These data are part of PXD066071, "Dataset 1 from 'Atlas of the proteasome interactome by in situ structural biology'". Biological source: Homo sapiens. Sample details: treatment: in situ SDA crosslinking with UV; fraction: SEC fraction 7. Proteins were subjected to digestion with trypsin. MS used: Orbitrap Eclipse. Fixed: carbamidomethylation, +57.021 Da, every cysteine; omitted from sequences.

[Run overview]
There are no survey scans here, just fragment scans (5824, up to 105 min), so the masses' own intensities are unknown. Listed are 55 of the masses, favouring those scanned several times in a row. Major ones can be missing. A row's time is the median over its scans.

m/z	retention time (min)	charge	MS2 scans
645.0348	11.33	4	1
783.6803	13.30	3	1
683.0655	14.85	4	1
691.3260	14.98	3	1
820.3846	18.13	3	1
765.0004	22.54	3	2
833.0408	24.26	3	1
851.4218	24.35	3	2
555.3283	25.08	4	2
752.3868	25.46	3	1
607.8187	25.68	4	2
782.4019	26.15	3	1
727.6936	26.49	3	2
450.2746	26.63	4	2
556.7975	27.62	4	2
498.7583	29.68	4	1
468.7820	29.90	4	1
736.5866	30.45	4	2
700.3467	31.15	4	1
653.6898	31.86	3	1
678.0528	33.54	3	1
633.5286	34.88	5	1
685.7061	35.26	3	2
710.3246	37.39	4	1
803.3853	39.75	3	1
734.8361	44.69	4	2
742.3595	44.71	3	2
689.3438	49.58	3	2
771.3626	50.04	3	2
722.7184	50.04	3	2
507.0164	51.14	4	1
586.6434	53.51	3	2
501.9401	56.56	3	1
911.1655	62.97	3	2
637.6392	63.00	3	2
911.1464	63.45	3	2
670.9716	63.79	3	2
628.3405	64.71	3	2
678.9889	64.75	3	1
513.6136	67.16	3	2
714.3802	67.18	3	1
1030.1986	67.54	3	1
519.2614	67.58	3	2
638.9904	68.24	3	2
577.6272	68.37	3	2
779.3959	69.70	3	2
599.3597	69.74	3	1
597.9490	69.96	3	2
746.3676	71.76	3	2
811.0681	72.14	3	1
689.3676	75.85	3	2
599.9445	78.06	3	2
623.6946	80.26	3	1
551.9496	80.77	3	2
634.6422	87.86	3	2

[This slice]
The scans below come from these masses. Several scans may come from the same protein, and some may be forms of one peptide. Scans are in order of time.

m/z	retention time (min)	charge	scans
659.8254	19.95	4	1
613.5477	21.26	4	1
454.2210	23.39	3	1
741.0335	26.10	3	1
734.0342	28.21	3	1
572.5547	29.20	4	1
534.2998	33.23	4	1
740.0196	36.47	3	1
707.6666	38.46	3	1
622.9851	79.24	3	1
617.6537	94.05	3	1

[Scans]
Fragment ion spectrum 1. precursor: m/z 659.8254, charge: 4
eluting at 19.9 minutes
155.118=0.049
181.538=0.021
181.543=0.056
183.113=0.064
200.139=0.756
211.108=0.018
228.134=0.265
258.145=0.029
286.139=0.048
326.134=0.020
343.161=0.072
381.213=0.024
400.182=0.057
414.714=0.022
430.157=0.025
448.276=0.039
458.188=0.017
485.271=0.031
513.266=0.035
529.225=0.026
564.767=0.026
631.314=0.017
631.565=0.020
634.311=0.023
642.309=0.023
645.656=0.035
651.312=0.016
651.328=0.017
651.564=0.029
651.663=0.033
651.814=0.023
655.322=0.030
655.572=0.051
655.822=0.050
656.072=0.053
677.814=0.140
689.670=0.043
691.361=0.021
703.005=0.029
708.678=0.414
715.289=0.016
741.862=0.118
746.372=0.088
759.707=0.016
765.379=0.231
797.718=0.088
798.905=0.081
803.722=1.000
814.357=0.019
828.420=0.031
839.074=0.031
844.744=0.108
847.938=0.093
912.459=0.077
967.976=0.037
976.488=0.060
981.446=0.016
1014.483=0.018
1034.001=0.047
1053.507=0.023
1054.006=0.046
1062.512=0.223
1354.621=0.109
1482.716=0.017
Peaks accounted for:
m/z 448.276: y4
m/z 691.361: y6 +QD
m/z 828.420: y7 +H
m/z 414.714: y7 2+
m/z 1014.483: y9 +GE
m/z 564.767: y10 2+ +N
m/z 1354.621: y12 +PE
m/z 677.814: y12 2+
m/z 1482.716: y13 +K
m/z 741.862: y13 2+
m/z 847.938: y15 2+ +VI
m/z 912.459: y16 2+ +E
m/z 976.488: y17 2+ +Q
m/z 651.328: y17 3+
m/z 1034.001: y18 2+ +D
m/z 689.670: y18 3+
m/z 1062.512: y19 2+ +G
m/z 708.678: y19 3+
m/z 746.372: y20 3+ +I
m/z 765.379: y21 3+ +G
m/z 803.722: y22 3+ +D
m/z 631.314: y23 4+ +I
m/z 228.134: b2 +NI
m/z 343.161: b3 +D
m/z 400.182: b4 +G
m/z 513.266: b5 +I
m/z 967.976: y17-NH3 2+
m/z 1053.507: y19-H2O 2+
m/z 1054.006: y19-NH3 2+
m/z 211.108: b2-NH3
m/z 326.134: b3-NH3
m/z 200.139: a2
m/z 485.271: a5
m/z 655.322: parent-H2O 4+
m/z 655.572: parent-NH3 4+
m/z 286.139: IDG internal
m/z 430.157: GDQE internal
m/z 631.565: y23 4+ isotope
m/z 651.663: y17 3+ isotope
m/z 655.822: parent-NH3 4+ isotope
m/z 656.072: parent-NH3 4+ 2nd isotope
Best hit: NIDGIGDQEVIKPENGEHQDSTLK (99%)
Source protein: Putative E3 ubiquitin-protein ligase UBR7 (UBR7, Q8N806)

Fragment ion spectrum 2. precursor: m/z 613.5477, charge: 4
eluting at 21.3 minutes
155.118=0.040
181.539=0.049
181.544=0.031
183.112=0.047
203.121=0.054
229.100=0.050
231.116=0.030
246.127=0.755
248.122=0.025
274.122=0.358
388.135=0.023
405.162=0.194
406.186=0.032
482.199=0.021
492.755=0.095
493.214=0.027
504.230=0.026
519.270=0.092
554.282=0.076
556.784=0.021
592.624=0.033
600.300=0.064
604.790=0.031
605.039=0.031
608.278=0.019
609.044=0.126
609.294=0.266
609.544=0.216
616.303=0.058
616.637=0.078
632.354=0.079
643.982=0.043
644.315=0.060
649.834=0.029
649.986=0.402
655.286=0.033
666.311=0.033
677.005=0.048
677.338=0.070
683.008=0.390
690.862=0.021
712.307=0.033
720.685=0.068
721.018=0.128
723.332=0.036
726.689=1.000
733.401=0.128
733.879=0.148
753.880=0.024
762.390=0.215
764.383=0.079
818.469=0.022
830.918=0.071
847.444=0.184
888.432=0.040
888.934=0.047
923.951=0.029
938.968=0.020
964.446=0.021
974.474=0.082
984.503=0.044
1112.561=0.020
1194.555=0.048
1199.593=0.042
Peaks accounted for:
m/z 406.186: y3 +CAR
m/z 519.270: y4 +I
m/z 632.354: y5 +I
m/z 733.401: y6 +T
m/z 847.444: y7 +N
m/z 984.503: y8 +H
m/z 492.755: y8 2+
m/z 1112.561: y10 +GA
m/z 556.784: y10 2+
m/z 1199.593: y11 +S
m/z 600.300: y11 2+
m/z 649.834: y12 2+ +V
m/z 733.879: y14 2+ +PA
m/z 762.390: y15 2+ +G
m/z 830.918: y16 2+ +H
m/z 554.282: y16 3+
m/z 888.432: y17 2+ +D
m/z 592.624: y17 3+
m/z 923.951: y18 2+ +A
m/z 616.303: y18 3+
m/z 974.474: y19 2+ +T
m/z 649.986: y19 3+
m/z 683.008: y20 3+ +V
m/z 726.689: y21 3+ +M
m/z 764.383: y22 3+ +L
m/z 274.122: b2 +CL
m/z 405.162: b3 +M
m/z 504.230: b4 +V
m/z 493.214: b9 2+
m/z 753.880: y15-NH3 2+
m/z 246.127: a2
m/z 609.044: parent-H2O 4+
m/z 609.294: parent-NH3 4+
m/z 203.121: MV-CO internal
m/z 231.116: MV internal
m/z 609.544: parent-NH3 4+ isotope
m/z 616.637: y18 3+ isotope
m/z 888.934: y17 2+ isotope
Best hit: CLMVTADHGPAVSGAHNTIICAR (99%)
Source protein: ATP-citrate synthase (ACLY, P53396)

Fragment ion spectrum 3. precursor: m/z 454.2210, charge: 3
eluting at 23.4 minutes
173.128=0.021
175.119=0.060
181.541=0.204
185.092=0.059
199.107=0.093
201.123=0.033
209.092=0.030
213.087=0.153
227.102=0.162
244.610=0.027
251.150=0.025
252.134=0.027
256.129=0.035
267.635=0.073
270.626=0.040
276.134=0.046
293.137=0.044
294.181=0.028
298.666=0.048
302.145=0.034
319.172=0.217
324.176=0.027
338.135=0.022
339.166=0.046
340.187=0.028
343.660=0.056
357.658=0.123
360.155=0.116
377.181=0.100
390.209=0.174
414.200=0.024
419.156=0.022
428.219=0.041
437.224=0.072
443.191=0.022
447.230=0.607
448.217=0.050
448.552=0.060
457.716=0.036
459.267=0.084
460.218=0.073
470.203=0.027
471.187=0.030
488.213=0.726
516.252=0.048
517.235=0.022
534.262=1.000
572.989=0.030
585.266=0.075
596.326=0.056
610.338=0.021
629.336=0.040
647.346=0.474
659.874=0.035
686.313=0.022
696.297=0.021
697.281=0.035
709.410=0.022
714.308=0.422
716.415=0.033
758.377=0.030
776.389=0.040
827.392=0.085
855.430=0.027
Peaks accounted for:
m/z 175.119: y1 +R
m/z 319.172: y3 +GS
m/z 390.209: y4 +A
m/z 447.230: y5 +G
m/z 534.262: y6 +S
m/z 267.635: y6 2+
m/z 647.346: y7 +L
m/z 324.176: y7 2+
m/z 776.389: y8 +E
m/z 437.224: y9 2+ +P
m/z 213.087: b2 +PD
m/z 360.155: b3 +F
m/z 488.213: b4 +Q
m/z 585.266: b5 +P
m/z 714.308: b6 +E
m/z 827.392: b7 +L
m/z 302.145: y3-NH3
m/z 516.252: y6-H2O
m/z 517.235: y6-NH3
m/z 629.336: y7-H2O
m/z 758.377: y8-H2O
m/z 855.430: y9-H2O
m/z 428.219: y9-H2O 2+
m/z 470.203: b4-H2O
m/z 471.187: b4-NH3
m/z 696.297: b6-H2O
m/z 697.281: b6-NH3
m/z 185.092: a2
m/z 460.218: a4
m/z 686.313: a6
m/z 448.217: parent-H2O 3+
m/z 173.128: LS-CO internal
m/z 199.107: PE-CO internal
m/z 201.123: LS internal
m/z 209.092: PE-H2O internal
m/z 227.102: PE internal
m/z 276.134: FQ internal
m/z 340.187: PEL internal
m/z 448.552: parent-H2O 3+ isotope
Best hit: PDFQPELSGAGSR (99%)
Source protein: Thioredoxin-like protein 1 (TXNL1, O43396)

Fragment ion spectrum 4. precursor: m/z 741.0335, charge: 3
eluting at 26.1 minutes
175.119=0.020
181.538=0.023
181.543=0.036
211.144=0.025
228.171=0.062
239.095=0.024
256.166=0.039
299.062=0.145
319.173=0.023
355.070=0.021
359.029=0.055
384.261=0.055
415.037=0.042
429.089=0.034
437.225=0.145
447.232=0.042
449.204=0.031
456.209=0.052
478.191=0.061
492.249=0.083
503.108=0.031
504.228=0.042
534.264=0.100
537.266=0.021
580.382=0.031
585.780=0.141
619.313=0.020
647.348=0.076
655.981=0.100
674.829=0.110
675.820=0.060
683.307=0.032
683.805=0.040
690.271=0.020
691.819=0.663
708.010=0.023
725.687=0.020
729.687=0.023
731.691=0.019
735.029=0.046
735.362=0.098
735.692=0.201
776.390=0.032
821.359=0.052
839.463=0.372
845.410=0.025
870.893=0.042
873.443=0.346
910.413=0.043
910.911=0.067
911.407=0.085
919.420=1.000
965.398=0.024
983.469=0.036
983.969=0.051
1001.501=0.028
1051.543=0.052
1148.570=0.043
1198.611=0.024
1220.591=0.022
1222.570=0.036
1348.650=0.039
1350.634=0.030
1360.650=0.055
Relative to scan 3, this peptide measures about 860.44 Da heavier. Recurring here: that scan's y1, y3, y5, y6, y7, y8 and y9 2+. Shifted by that mass: scan 3's b3 to 1220.591 (b12 here), b4 to 1348.650 (b13 here).
Peaks accounted for:
m/z 175.119: y1 +R
m/z 319.173: y3 +GS
m/z 447.232: y5 +GA
m/z 534.264: y6 +S
m/z 647.348: y7 +L
m/z 776.390: y8 +E
m/z 873.443: y9 +P
m/z 437.225: y9 2+
m/z 1001.501: y10 +Q
m/z 1148.570: y11 +F
m/z 691.819: y13 2+ +PD[+21.9819]
m/z 821.359: y16 2+ +GSD
m/z 870.893: y17 2+ +V
m/z 919.420: y18 2+ +P
m/z 983.469: y19 2+ +K
m/z 655.981: y19 3+
m/z 708.010: y21 3+ +GV
m/z 256.166: b3 +VGV
m/z 384.261: b4 +K
m/z 580.382: b6 +PV
m/z 839.463: b9 +GSD
m/z 537.266: b11 2+ +PD[+21.9819]
m/z 1220.591: b12 +F
m/z 1348.650: b13 +Q
m/z 674.829: b13 2+
m/z 492.249: y10-H2O 2+
m/z 683.307: y13-NH3 2+
m/z 910.413: y18-H2O 2+
m/z 910.911: y18-NH3 2+
m/z 228.171: a3
m/z 735.029: parent-H2O 3+
m/z 735.362: parent-NH3 3+
m/z 456.209: PVGSD internal
m/z 683.805: y13-NH3 2+ isotope
m/z 735.692: parent-NH3 3+ isotope
m/z 911.407: y18-NH3 2+ isotope
m/z 983.969: y19 2+ isotope
Best hit: VGVKPVGSDPDFQPELSGAGSR with a sodium ion in place of a proton (+21.982 Da); the site is not settled (90%)
Source protein: Thioredoxin-like protein 1 (TXNL1, O43396)

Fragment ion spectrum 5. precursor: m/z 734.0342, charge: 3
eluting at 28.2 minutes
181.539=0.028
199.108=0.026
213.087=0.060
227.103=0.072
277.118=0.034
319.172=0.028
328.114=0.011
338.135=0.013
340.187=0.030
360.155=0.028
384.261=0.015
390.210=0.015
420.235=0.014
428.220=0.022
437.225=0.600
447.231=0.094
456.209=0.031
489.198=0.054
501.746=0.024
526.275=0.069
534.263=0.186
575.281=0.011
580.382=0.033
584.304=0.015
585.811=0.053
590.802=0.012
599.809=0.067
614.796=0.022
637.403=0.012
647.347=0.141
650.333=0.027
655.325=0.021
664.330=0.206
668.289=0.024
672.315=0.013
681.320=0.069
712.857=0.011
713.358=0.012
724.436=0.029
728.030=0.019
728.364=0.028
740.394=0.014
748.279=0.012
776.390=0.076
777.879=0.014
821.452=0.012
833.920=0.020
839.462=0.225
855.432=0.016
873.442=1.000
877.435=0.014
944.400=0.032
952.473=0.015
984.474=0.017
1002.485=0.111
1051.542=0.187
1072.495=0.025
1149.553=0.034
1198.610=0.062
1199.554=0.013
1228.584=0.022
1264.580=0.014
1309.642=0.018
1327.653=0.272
Against scan 4, this peptide measures about 21.00 Da lighter. Shared peaks include that scan's b9, y3, y5, y6, y7, y8, y9 and y9 2+. Shifted by that mass, divided by the ion's charge: scan 4's b13 to 1327.653, b13 2+ to 664.330, y13 2+ to 681.320.
Peaks accounted for:
m/z 319.172: y3 +GSR
m/z 390.210: y4 +A
m/z 447.231: y5 +G
m/z 534.263: y6 +S
m/z 647.347: y7 +L
m/z 776.390: y8 +E
m/z 873.442: y9 +P
m/z 437.225: y9 2+
m/z 1002.485: y10 +Q[+0.9840]
m/z 501.746: y10 2+
m/z 1149.553: y11 +F
m/z 575.281: y11 2+
m/z 1264.580: y12 +D
m/z 681.320: y13 2+ +P
m/z 384.261: b4
m/z 580.382: b6 +PV
m/z 637.403: b7 +G
m/z 724.436: b8 +S
m/z 839.462: b9 +D
m/z 420.235: b9 2+
m/z 1051.542: b11 +PD
m/z 526.275: b11 2+
m/z 1198.610: b12 +F
m/z 599.809: b12 2+
m/z 1327.653: b13 +Q[+0.9840]
m/z 664.330: b13 2+
m/z 712.857: b14 2+ +P
m/z 833.920: b16 2+ +EL
m/z 877.435: b17 2+ +S
m/z 855.432: y9-H2O
m/z 428.220: y9-H2O 2+
m/z 984.474: y10-H2O
m/z 672.315: y13-H2O 2+
m/z 821.452: b9-H2O
m/z 590.802: b12-H2O 2+
m/z 1309.642: b13-H2O
m/z 655.325: b13-H2O 2+
m/z 728.030: parent-H2O 3+
m/z 728.364: parent-NH3 3+
m/z 199.108: Q[+0.9840]P-CO internal
m/z 213.087: DP internal
m/z 227.103: Q[+0.9840]P internal
m/z 277.118: FQ[+0.9840] internal
m/z 328.114: DPD internal
m/z 340.187: PEL internal
m/z 360.155: PDF internal
m/z 456.209: PVGSD internal
m/z 489.198: PDFQ[+0.9840] internal
m/z 713.358: b14 2+ isotope
Best hit: VGVKPVGSDPDFQ[+0.9840]PELSGAGSR (99%)
Source protein: Thioredoxin-like protein 1 (TXNL1, O43396)

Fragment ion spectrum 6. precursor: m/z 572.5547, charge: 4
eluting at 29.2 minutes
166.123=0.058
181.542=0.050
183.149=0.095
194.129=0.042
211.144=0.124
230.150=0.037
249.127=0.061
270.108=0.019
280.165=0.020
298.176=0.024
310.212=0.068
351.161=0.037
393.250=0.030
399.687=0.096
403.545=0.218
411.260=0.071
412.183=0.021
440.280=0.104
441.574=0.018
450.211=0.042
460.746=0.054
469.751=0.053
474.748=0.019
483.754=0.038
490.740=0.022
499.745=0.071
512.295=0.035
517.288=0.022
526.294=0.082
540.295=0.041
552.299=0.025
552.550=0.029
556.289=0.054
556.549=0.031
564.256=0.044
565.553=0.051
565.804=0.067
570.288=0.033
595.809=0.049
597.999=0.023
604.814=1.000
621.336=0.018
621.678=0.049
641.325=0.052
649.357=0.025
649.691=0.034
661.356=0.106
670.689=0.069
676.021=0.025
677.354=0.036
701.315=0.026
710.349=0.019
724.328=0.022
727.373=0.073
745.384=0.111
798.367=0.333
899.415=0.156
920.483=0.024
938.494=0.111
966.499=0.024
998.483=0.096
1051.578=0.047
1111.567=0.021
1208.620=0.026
Peaks accounted for:
m/z 540.295: y9 2+
m/z 604.814: y10 2+ +E
m/z 403.545: y10 3+
m/z 1208.620: b11
m/z 595.809: y10-H2O 2+
Best hit: DLLAVVFYGTEKDKNSVNFK (45%)
Source protein: X-ray repair cross-complementing protein 6 (XRCC6, P12956), if the peptide is right

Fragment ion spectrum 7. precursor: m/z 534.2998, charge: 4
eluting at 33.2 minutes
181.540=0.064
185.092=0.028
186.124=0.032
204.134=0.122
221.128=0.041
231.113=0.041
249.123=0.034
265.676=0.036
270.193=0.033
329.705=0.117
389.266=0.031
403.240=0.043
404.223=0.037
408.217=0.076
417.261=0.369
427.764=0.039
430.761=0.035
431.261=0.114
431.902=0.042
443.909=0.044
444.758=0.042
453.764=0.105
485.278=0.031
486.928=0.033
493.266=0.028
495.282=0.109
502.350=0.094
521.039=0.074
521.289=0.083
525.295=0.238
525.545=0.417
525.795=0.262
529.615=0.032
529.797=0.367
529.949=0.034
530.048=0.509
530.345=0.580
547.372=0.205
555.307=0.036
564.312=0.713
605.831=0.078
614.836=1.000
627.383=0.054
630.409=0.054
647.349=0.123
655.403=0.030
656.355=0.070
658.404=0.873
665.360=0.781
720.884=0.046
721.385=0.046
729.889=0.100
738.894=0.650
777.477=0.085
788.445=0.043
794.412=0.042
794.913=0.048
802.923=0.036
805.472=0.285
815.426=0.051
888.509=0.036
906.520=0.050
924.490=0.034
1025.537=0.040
Peaks accounted for:
m/z 204.134: y2 +GK
m/z 431.261: y5 +GGL
m/z 627.383: y7 +PV
m/z 427.764: y9 2+ +RA
m/z 485.278: y10 2+ +D
m/z 564.312: y12 2+ +GT
m/z 614.836: y13 2+ +T
m/z 665.360: y14 2+ +T
m/z 443.909: y14 3+
m/z 738.894: y15 2+ +F
m/z 270.193: b2 +RL
m/z 417.261: b3 +F
m/z 530.345: b4 +L
m/z 265.676: b4 2+
m/z 658.404: b5 +Q
m/z 329.705: b5 2+
m/z 805.472: b6 +F
m/z 403.240: b6 2+
m/z 906.520: b7 +T
m/z 453.764: b7 2+
m/z 802.923: b14 2+
m/z 186.124: y2-H2O
m/z 555.307: y12-H2O 2+
m/z 605.831: y13-H2O 2+
m/z 656.355: y14-H2O 2+
m/z 729.889: y15-H2O 2+
m/z 924.490: y18-NH3 2+
m/z 788.445: b6-NH3
m/z 888.509: b7-H2O
m/z 444.758: b7-H2O 2+
m/z 495.282: b8-H2O 2+
m/z 794.412: b14-NH3 2+
m/z 389.266: a3
m/z 502.350: a4
m/z 630.409: a5
m/z 777.477: a6
m/z 529.797: parent-H2O 4+
m/z 530.048: parent-NH3 4+
m/z 221.128: FT-CO internal
m/z 231.113: FT-H2O internal
m/z 249.123: FT internal
m/z 794.913: b14-NH3 2+ isotope
Best hit: RLFLQFTTGTDRAPVGGLGK (99%)
Source protein: Ubiquitin-protein ligase E3A (UBE3A, Q05086)

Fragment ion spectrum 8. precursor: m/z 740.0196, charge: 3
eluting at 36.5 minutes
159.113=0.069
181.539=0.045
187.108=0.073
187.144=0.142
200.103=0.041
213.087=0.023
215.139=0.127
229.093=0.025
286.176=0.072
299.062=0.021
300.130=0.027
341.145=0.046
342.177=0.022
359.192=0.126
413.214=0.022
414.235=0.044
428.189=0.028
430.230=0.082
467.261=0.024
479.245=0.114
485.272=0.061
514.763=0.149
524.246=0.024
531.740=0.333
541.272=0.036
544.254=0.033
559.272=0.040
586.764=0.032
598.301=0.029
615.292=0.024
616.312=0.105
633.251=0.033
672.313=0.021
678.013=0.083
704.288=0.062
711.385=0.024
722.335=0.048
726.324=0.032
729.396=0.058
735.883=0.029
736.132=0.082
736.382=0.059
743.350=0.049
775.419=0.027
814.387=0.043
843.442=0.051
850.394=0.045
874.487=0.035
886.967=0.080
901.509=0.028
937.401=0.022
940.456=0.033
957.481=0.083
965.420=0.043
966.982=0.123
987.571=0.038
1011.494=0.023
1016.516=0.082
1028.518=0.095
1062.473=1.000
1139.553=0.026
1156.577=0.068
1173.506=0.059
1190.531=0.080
Peaks accounted for:
m/z 359.192: y3 +PDK
m/z 430.230: y4 +A
m/z 559.272: y5 +E
m/z 722.335: y6 +Y
m/z 850.394: y7 +Q
m/z 965.420: y8 +D
m/z 1062.473: y9 +P
m/z 531.740: y9 2+
m/z 1190.531: y10 +Q
m/z 215.139: b2 +TL
m/z 286.176: b3 +A
m/z 414.235: b4 +Q
m/z 485.272: b5 +A
m/z 616.312: b6 +M
m/z 729.396: b7 +L
m/z 843.442: b8 +N
m/z 957.481: b9 +N
m/z 1028.518: b10 +A
m/z 1156.577: b11 +Q
m/z 1173.506: y10-NH3
m/z 586.764: y10-H2O 2+
m/z 467.261: b5-H2O
m/z 598.301: b6-H2O
m/z 711.385: b7-H2O
m/z 940.456: b9-NH3
m/z 1011.494: b10-NH3
m/z 1139.553: b11-NH3
m/z 187.144: a2
m/z 200.103: AQ internal
m/z 213.087: PD internal
m/z 229.093: NN internal
m/z 300.130: NNA internal
m/z 341.145: QPD internal
m/z 342.177: LNN internal
m/z 413.214: LNNA internal
m/z 428.189: NNAQ internal
m/z 633.251: PDQYE internal
m/z 704.288: PDQYEA internal
Best hit: TLAQAMLNNAQPDQYEAPDK (99%)
Source protein: Transportin-1 (TNPO1, Q92973)

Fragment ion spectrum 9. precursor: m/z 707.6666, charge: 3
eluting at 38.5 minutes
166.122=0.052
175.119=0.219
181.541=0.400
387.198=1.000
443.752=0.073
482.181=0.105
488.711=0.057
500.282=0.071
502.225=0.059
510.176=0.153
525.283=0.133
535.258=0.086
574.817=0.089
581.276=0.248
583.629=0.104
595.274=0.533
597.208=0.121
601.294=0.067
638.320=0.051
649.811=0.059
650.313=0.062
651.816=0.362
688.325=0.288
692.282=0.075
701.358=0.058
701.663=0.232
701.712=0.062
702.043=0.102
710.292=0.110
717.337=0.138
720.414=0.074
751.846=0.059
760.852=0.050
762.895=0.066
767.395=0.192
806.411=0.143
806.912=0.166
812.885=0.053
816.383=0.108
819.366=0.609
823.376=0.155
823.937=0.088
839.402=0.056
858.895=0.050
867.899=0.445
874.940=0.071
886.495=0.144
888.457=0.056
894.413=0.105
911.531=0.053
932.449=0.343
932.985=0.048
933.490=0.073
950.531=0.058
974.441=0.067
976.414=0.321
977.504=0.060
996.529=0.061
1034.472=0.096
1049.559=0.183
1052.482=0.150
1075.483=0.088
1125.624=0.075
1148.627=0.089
Peaks accounted for:
m/z 175.119: y1 +R
m/z 387.198: y3 +PD
m/z 502.225: y4 +D
m/z 601.294: y5 +V
m/z 688.325: y6 +S
m/z 819.366: y7 +M
m/z 932.449: y8 +L
m/z 535.258: y9 2+ +H
m/z 649.811: y12 2+ +ATG
m/z 762.895: y14 2+ +LI
m/z 806.411: y15 2+ +S
m/z 874.940: y16 2+ +H
m/z 510.176: b5
m/z 597.208: b6 +S
m/z 710.292: b7 +L
m/z 823.376: b8 +I
m/z 894.413: b9 +A
m/z 1052.482: b11 +TG
m/z 595.274: b12 2+ +H
m/z 651.816: b13 2+ +L
m/z 717.337: b14 2+ +M
m/z 760.852: b15 2+ +S
m/z 867.899: b17 2+ +VD
m/z 692.282: b7-H2O
m/z 1034.472: b11-H2O
m/z 751.846: b15-H2O 2+
m/z 858.895: b17-H2O 2+
m/z 482.181: a5
m/z 701.663: parent-H2O 3+
m/z 650.313: y12 2+ isotope
m/z 806.912: y15 2+ isotope
Best hit: SN[-17.0265]GMHSLIATGHLMSVDPDR (70%)
Source protein: Pre-rRNA-processing protein TSR1 homolog (TSR1, Q2NL82), if the peptide is right

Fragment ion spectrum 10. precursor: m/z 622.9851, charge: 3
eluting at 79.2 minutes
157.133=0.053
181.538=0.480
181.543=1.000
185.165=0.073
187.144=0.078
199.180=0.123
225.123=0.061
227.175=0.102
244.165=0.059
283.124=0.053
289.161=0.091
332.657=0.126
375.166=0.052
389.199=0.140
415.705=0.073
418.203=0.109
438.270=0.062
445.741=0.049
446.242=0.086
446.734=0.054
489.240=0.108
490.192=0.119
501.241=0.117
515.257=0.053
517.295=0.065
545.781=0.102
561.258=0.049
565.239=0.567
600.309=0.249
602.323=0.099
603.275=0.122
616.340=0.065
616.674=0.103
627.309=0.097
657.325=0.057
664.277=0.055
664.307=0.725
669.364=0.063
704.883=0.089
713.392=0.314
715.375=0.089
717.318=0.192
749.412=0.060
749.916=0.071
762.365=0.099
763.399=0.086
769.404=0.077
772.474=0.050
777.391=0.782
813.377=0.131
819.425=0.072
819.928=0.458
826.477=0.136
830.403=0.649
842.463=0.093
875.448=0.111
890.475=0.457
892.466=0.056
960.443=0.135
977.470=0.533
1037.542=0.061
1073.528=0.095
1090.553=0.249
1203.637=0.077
Peaks accounted for:
m/z 289.161: y2 +NR
m/z 418.203: y3 +E
m/z 565.239: y4 +M[+15.9949]
m/z 283.124: y4 2+
m/z 664.307: y5 +V
m/z 332.657: y5 2+
m/z 777.391: y6 +I
m/z 389.199: y6 2+
m/z 890.475: y7 +I
m/z 445.741: y7 2+
m/z 1037.542: y8 +F
m/z 490.192: b4
m/z 603.275: b5 +L
m/z 717.318: b6 +N
m/z 830.403: b7 +L
m/z 977.470: b8 +F
m/z 1090.553: b9 +I
m/z 1203.637: b10 +I
m/z 501.241: y4-CH4SO
m/z 600.309: y5-CH4SO
m/z 713.392: y6-CH4SO
m/z 826.477: y7-CH4SO
m/z 819.425: y13-NH3 2+
m/z 813.377: b7-NH3
m/z 960.443: b8-NH3
m/z 1073.528: b9-NH3
m/z 199.180: II-CO internal
m/z 227.175: II internal
m/z 375.166: PNY internal
m/z 489.240: IVM[+15.9949]E internal
m/z 715.375: PNYLNL internal
Best hit: DPNYLNLFIIVM[+15.9949]ENR (98%)
Source protein: Ubiquitin-protein ligase E3A (UBE3A, Q05086)

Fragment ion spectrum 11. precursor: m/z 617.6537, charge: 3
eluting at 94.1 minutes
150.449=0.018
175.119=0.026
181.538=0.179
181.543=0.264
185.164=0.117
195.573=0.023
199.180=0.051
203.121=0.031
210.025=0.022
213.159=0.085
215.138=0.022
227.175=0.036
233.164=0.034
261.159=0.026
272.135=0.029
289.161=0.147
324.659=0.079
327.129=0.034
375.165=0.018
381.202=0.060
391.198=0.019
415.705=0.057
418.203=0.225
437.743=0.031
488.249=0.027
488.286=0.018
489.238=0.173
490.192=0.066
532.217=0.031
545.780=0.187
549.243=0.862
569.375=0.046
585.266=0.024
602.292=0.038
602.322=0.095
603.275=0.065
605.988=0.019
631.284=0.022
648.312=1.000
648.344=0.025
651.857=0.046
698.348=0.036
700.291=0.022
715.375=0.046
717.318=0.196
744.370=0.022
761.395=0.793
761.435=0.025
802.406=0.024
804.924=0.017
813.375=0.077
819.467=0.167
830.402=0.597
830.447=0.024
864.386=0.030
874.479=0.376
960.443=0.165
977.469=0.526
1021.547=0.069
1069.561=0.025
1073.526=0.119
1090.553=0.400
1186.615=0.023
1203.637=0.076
Relative to scan 10, this peptide measures about 15.99 Da lighter. Shared peaks include scan 10's b5, b6, b7, b8, b9, b10, y2 and y3. Moved by the same mass, divided by the ion's charge: scan 10's y4 to 549.243, y5 to 648.312, y5 2+ to 324.659, y6 to 761.395, y6 2+ to 381.202.
Peaks accounted for:
m/z 175.119: y1 +R
m/z 289.161: y2 +N
m/z 418.203: y3 +E
m/z 549.243: y4 +M
m/z 648.312: y5 +V
m/z 324.659: y5 2+
m/z 761.395: y6 +I
m/z 381.202: y6 2+
m/z 874.479: y7 +I
m/z 437.743: y7 2+
m/z 1021.547: y8 +F
m/z 327.129: b3 +DPN
m/z 490.192: b4 +Y
m/z 603.275: b5 +L
m/z 717.318: b6 +N
m/z 830.402: b7 +L
m/z 977.469: b8 +F
m/z 1090.553: b9 +I
m/z 1203.637: b10 +I
m/z 272.135: y2-NH3
m/z 532.217: y4-NH3
m/z 631.284: y5-NH3
m/z 744.370: y6-NH3
m/z 585.266: b5-H2O
m/z 700.291: b6-NH3
m/z 813.375: b7-NH3
m/z 960.443: b8-NH3
m/z 1073.526: b9-NH3
m/z 1186.615: b10-NH3
m/z 802.406: a7
m/z 185.164: IV-CO internal
m/z 199.180: II-CO internal
m/z 213.159: IV internal
m/z 227.175: II internal
m/z 233.164: LF-CO internal
m/z 261.159: LF internal
m/z 375.165: PNY internal
m/z 391.198: NYL internal
m/z 488.249: PNYL internal
m/z 488.286: LNLF internal
m/z 602.292: PNYLN internal
m/z 715.375: PNYLNL internal
Best hit: DPNYLNLFIIVMENR (98%)
Source protein: Ubiquitin-protein ligase E3A (UBE3A, Q05086)

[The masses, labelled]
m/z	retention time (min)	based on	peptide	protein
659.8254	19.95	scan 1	NIDGIGDQEVIKPENGEHQDSTLK	UBR7
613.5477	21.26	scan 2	CLMVTADHGPAVSGAHNTIICAR	ACLY
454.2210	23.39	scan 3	PDFQPELSGAGSR	TXNL1
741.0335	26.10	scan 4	VGVKPVGSDPDFQPELSGAGSR plus a sodium ion in place of a proton (+21.982 Da), site not determined	TXNL1
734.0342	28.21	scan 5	VGVKPVGSDPDFQ[+0.9840]PELSGAGSR	TXNL1
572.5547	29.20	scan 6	DLLAVVFYGTEKDKNSVNFK (only a guess)	XRCC6, if the peptide is right
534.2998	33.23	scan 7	RLFLQFTTGTDRAPVGGLGK	UBE3A
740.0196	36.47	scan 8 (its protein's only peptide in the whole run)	TLAQAMLNNAQPDQYEAPDK	TNPO1 (rests on one peptide)
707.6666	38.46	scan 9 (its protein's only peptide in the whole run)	SN[-17.0265]GMHSLIATGHLMSVDPDR (uncertain)	TSR1, if the peptide is right (rests on one peptide)
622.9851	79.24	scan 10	DPNYLNLFIIVM[+15.9949]ENR	UBE3A
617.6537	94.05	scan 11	DPNYLNLFIIVMENR	UBE3A

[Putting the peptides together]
- Scans 3, 4 and 5: 2 peptides of Thioredoxin-like protein 1 (TXNL1, O43396). These scans cover residues 2-23 of its 289 residues.
- Scans 7, 10 and 11: 2 peptides of Ubiquitin-protein ligase E3A (UBE3A, Q05086). These scans cover residues 280-294 and 803-822 of its 875 residues.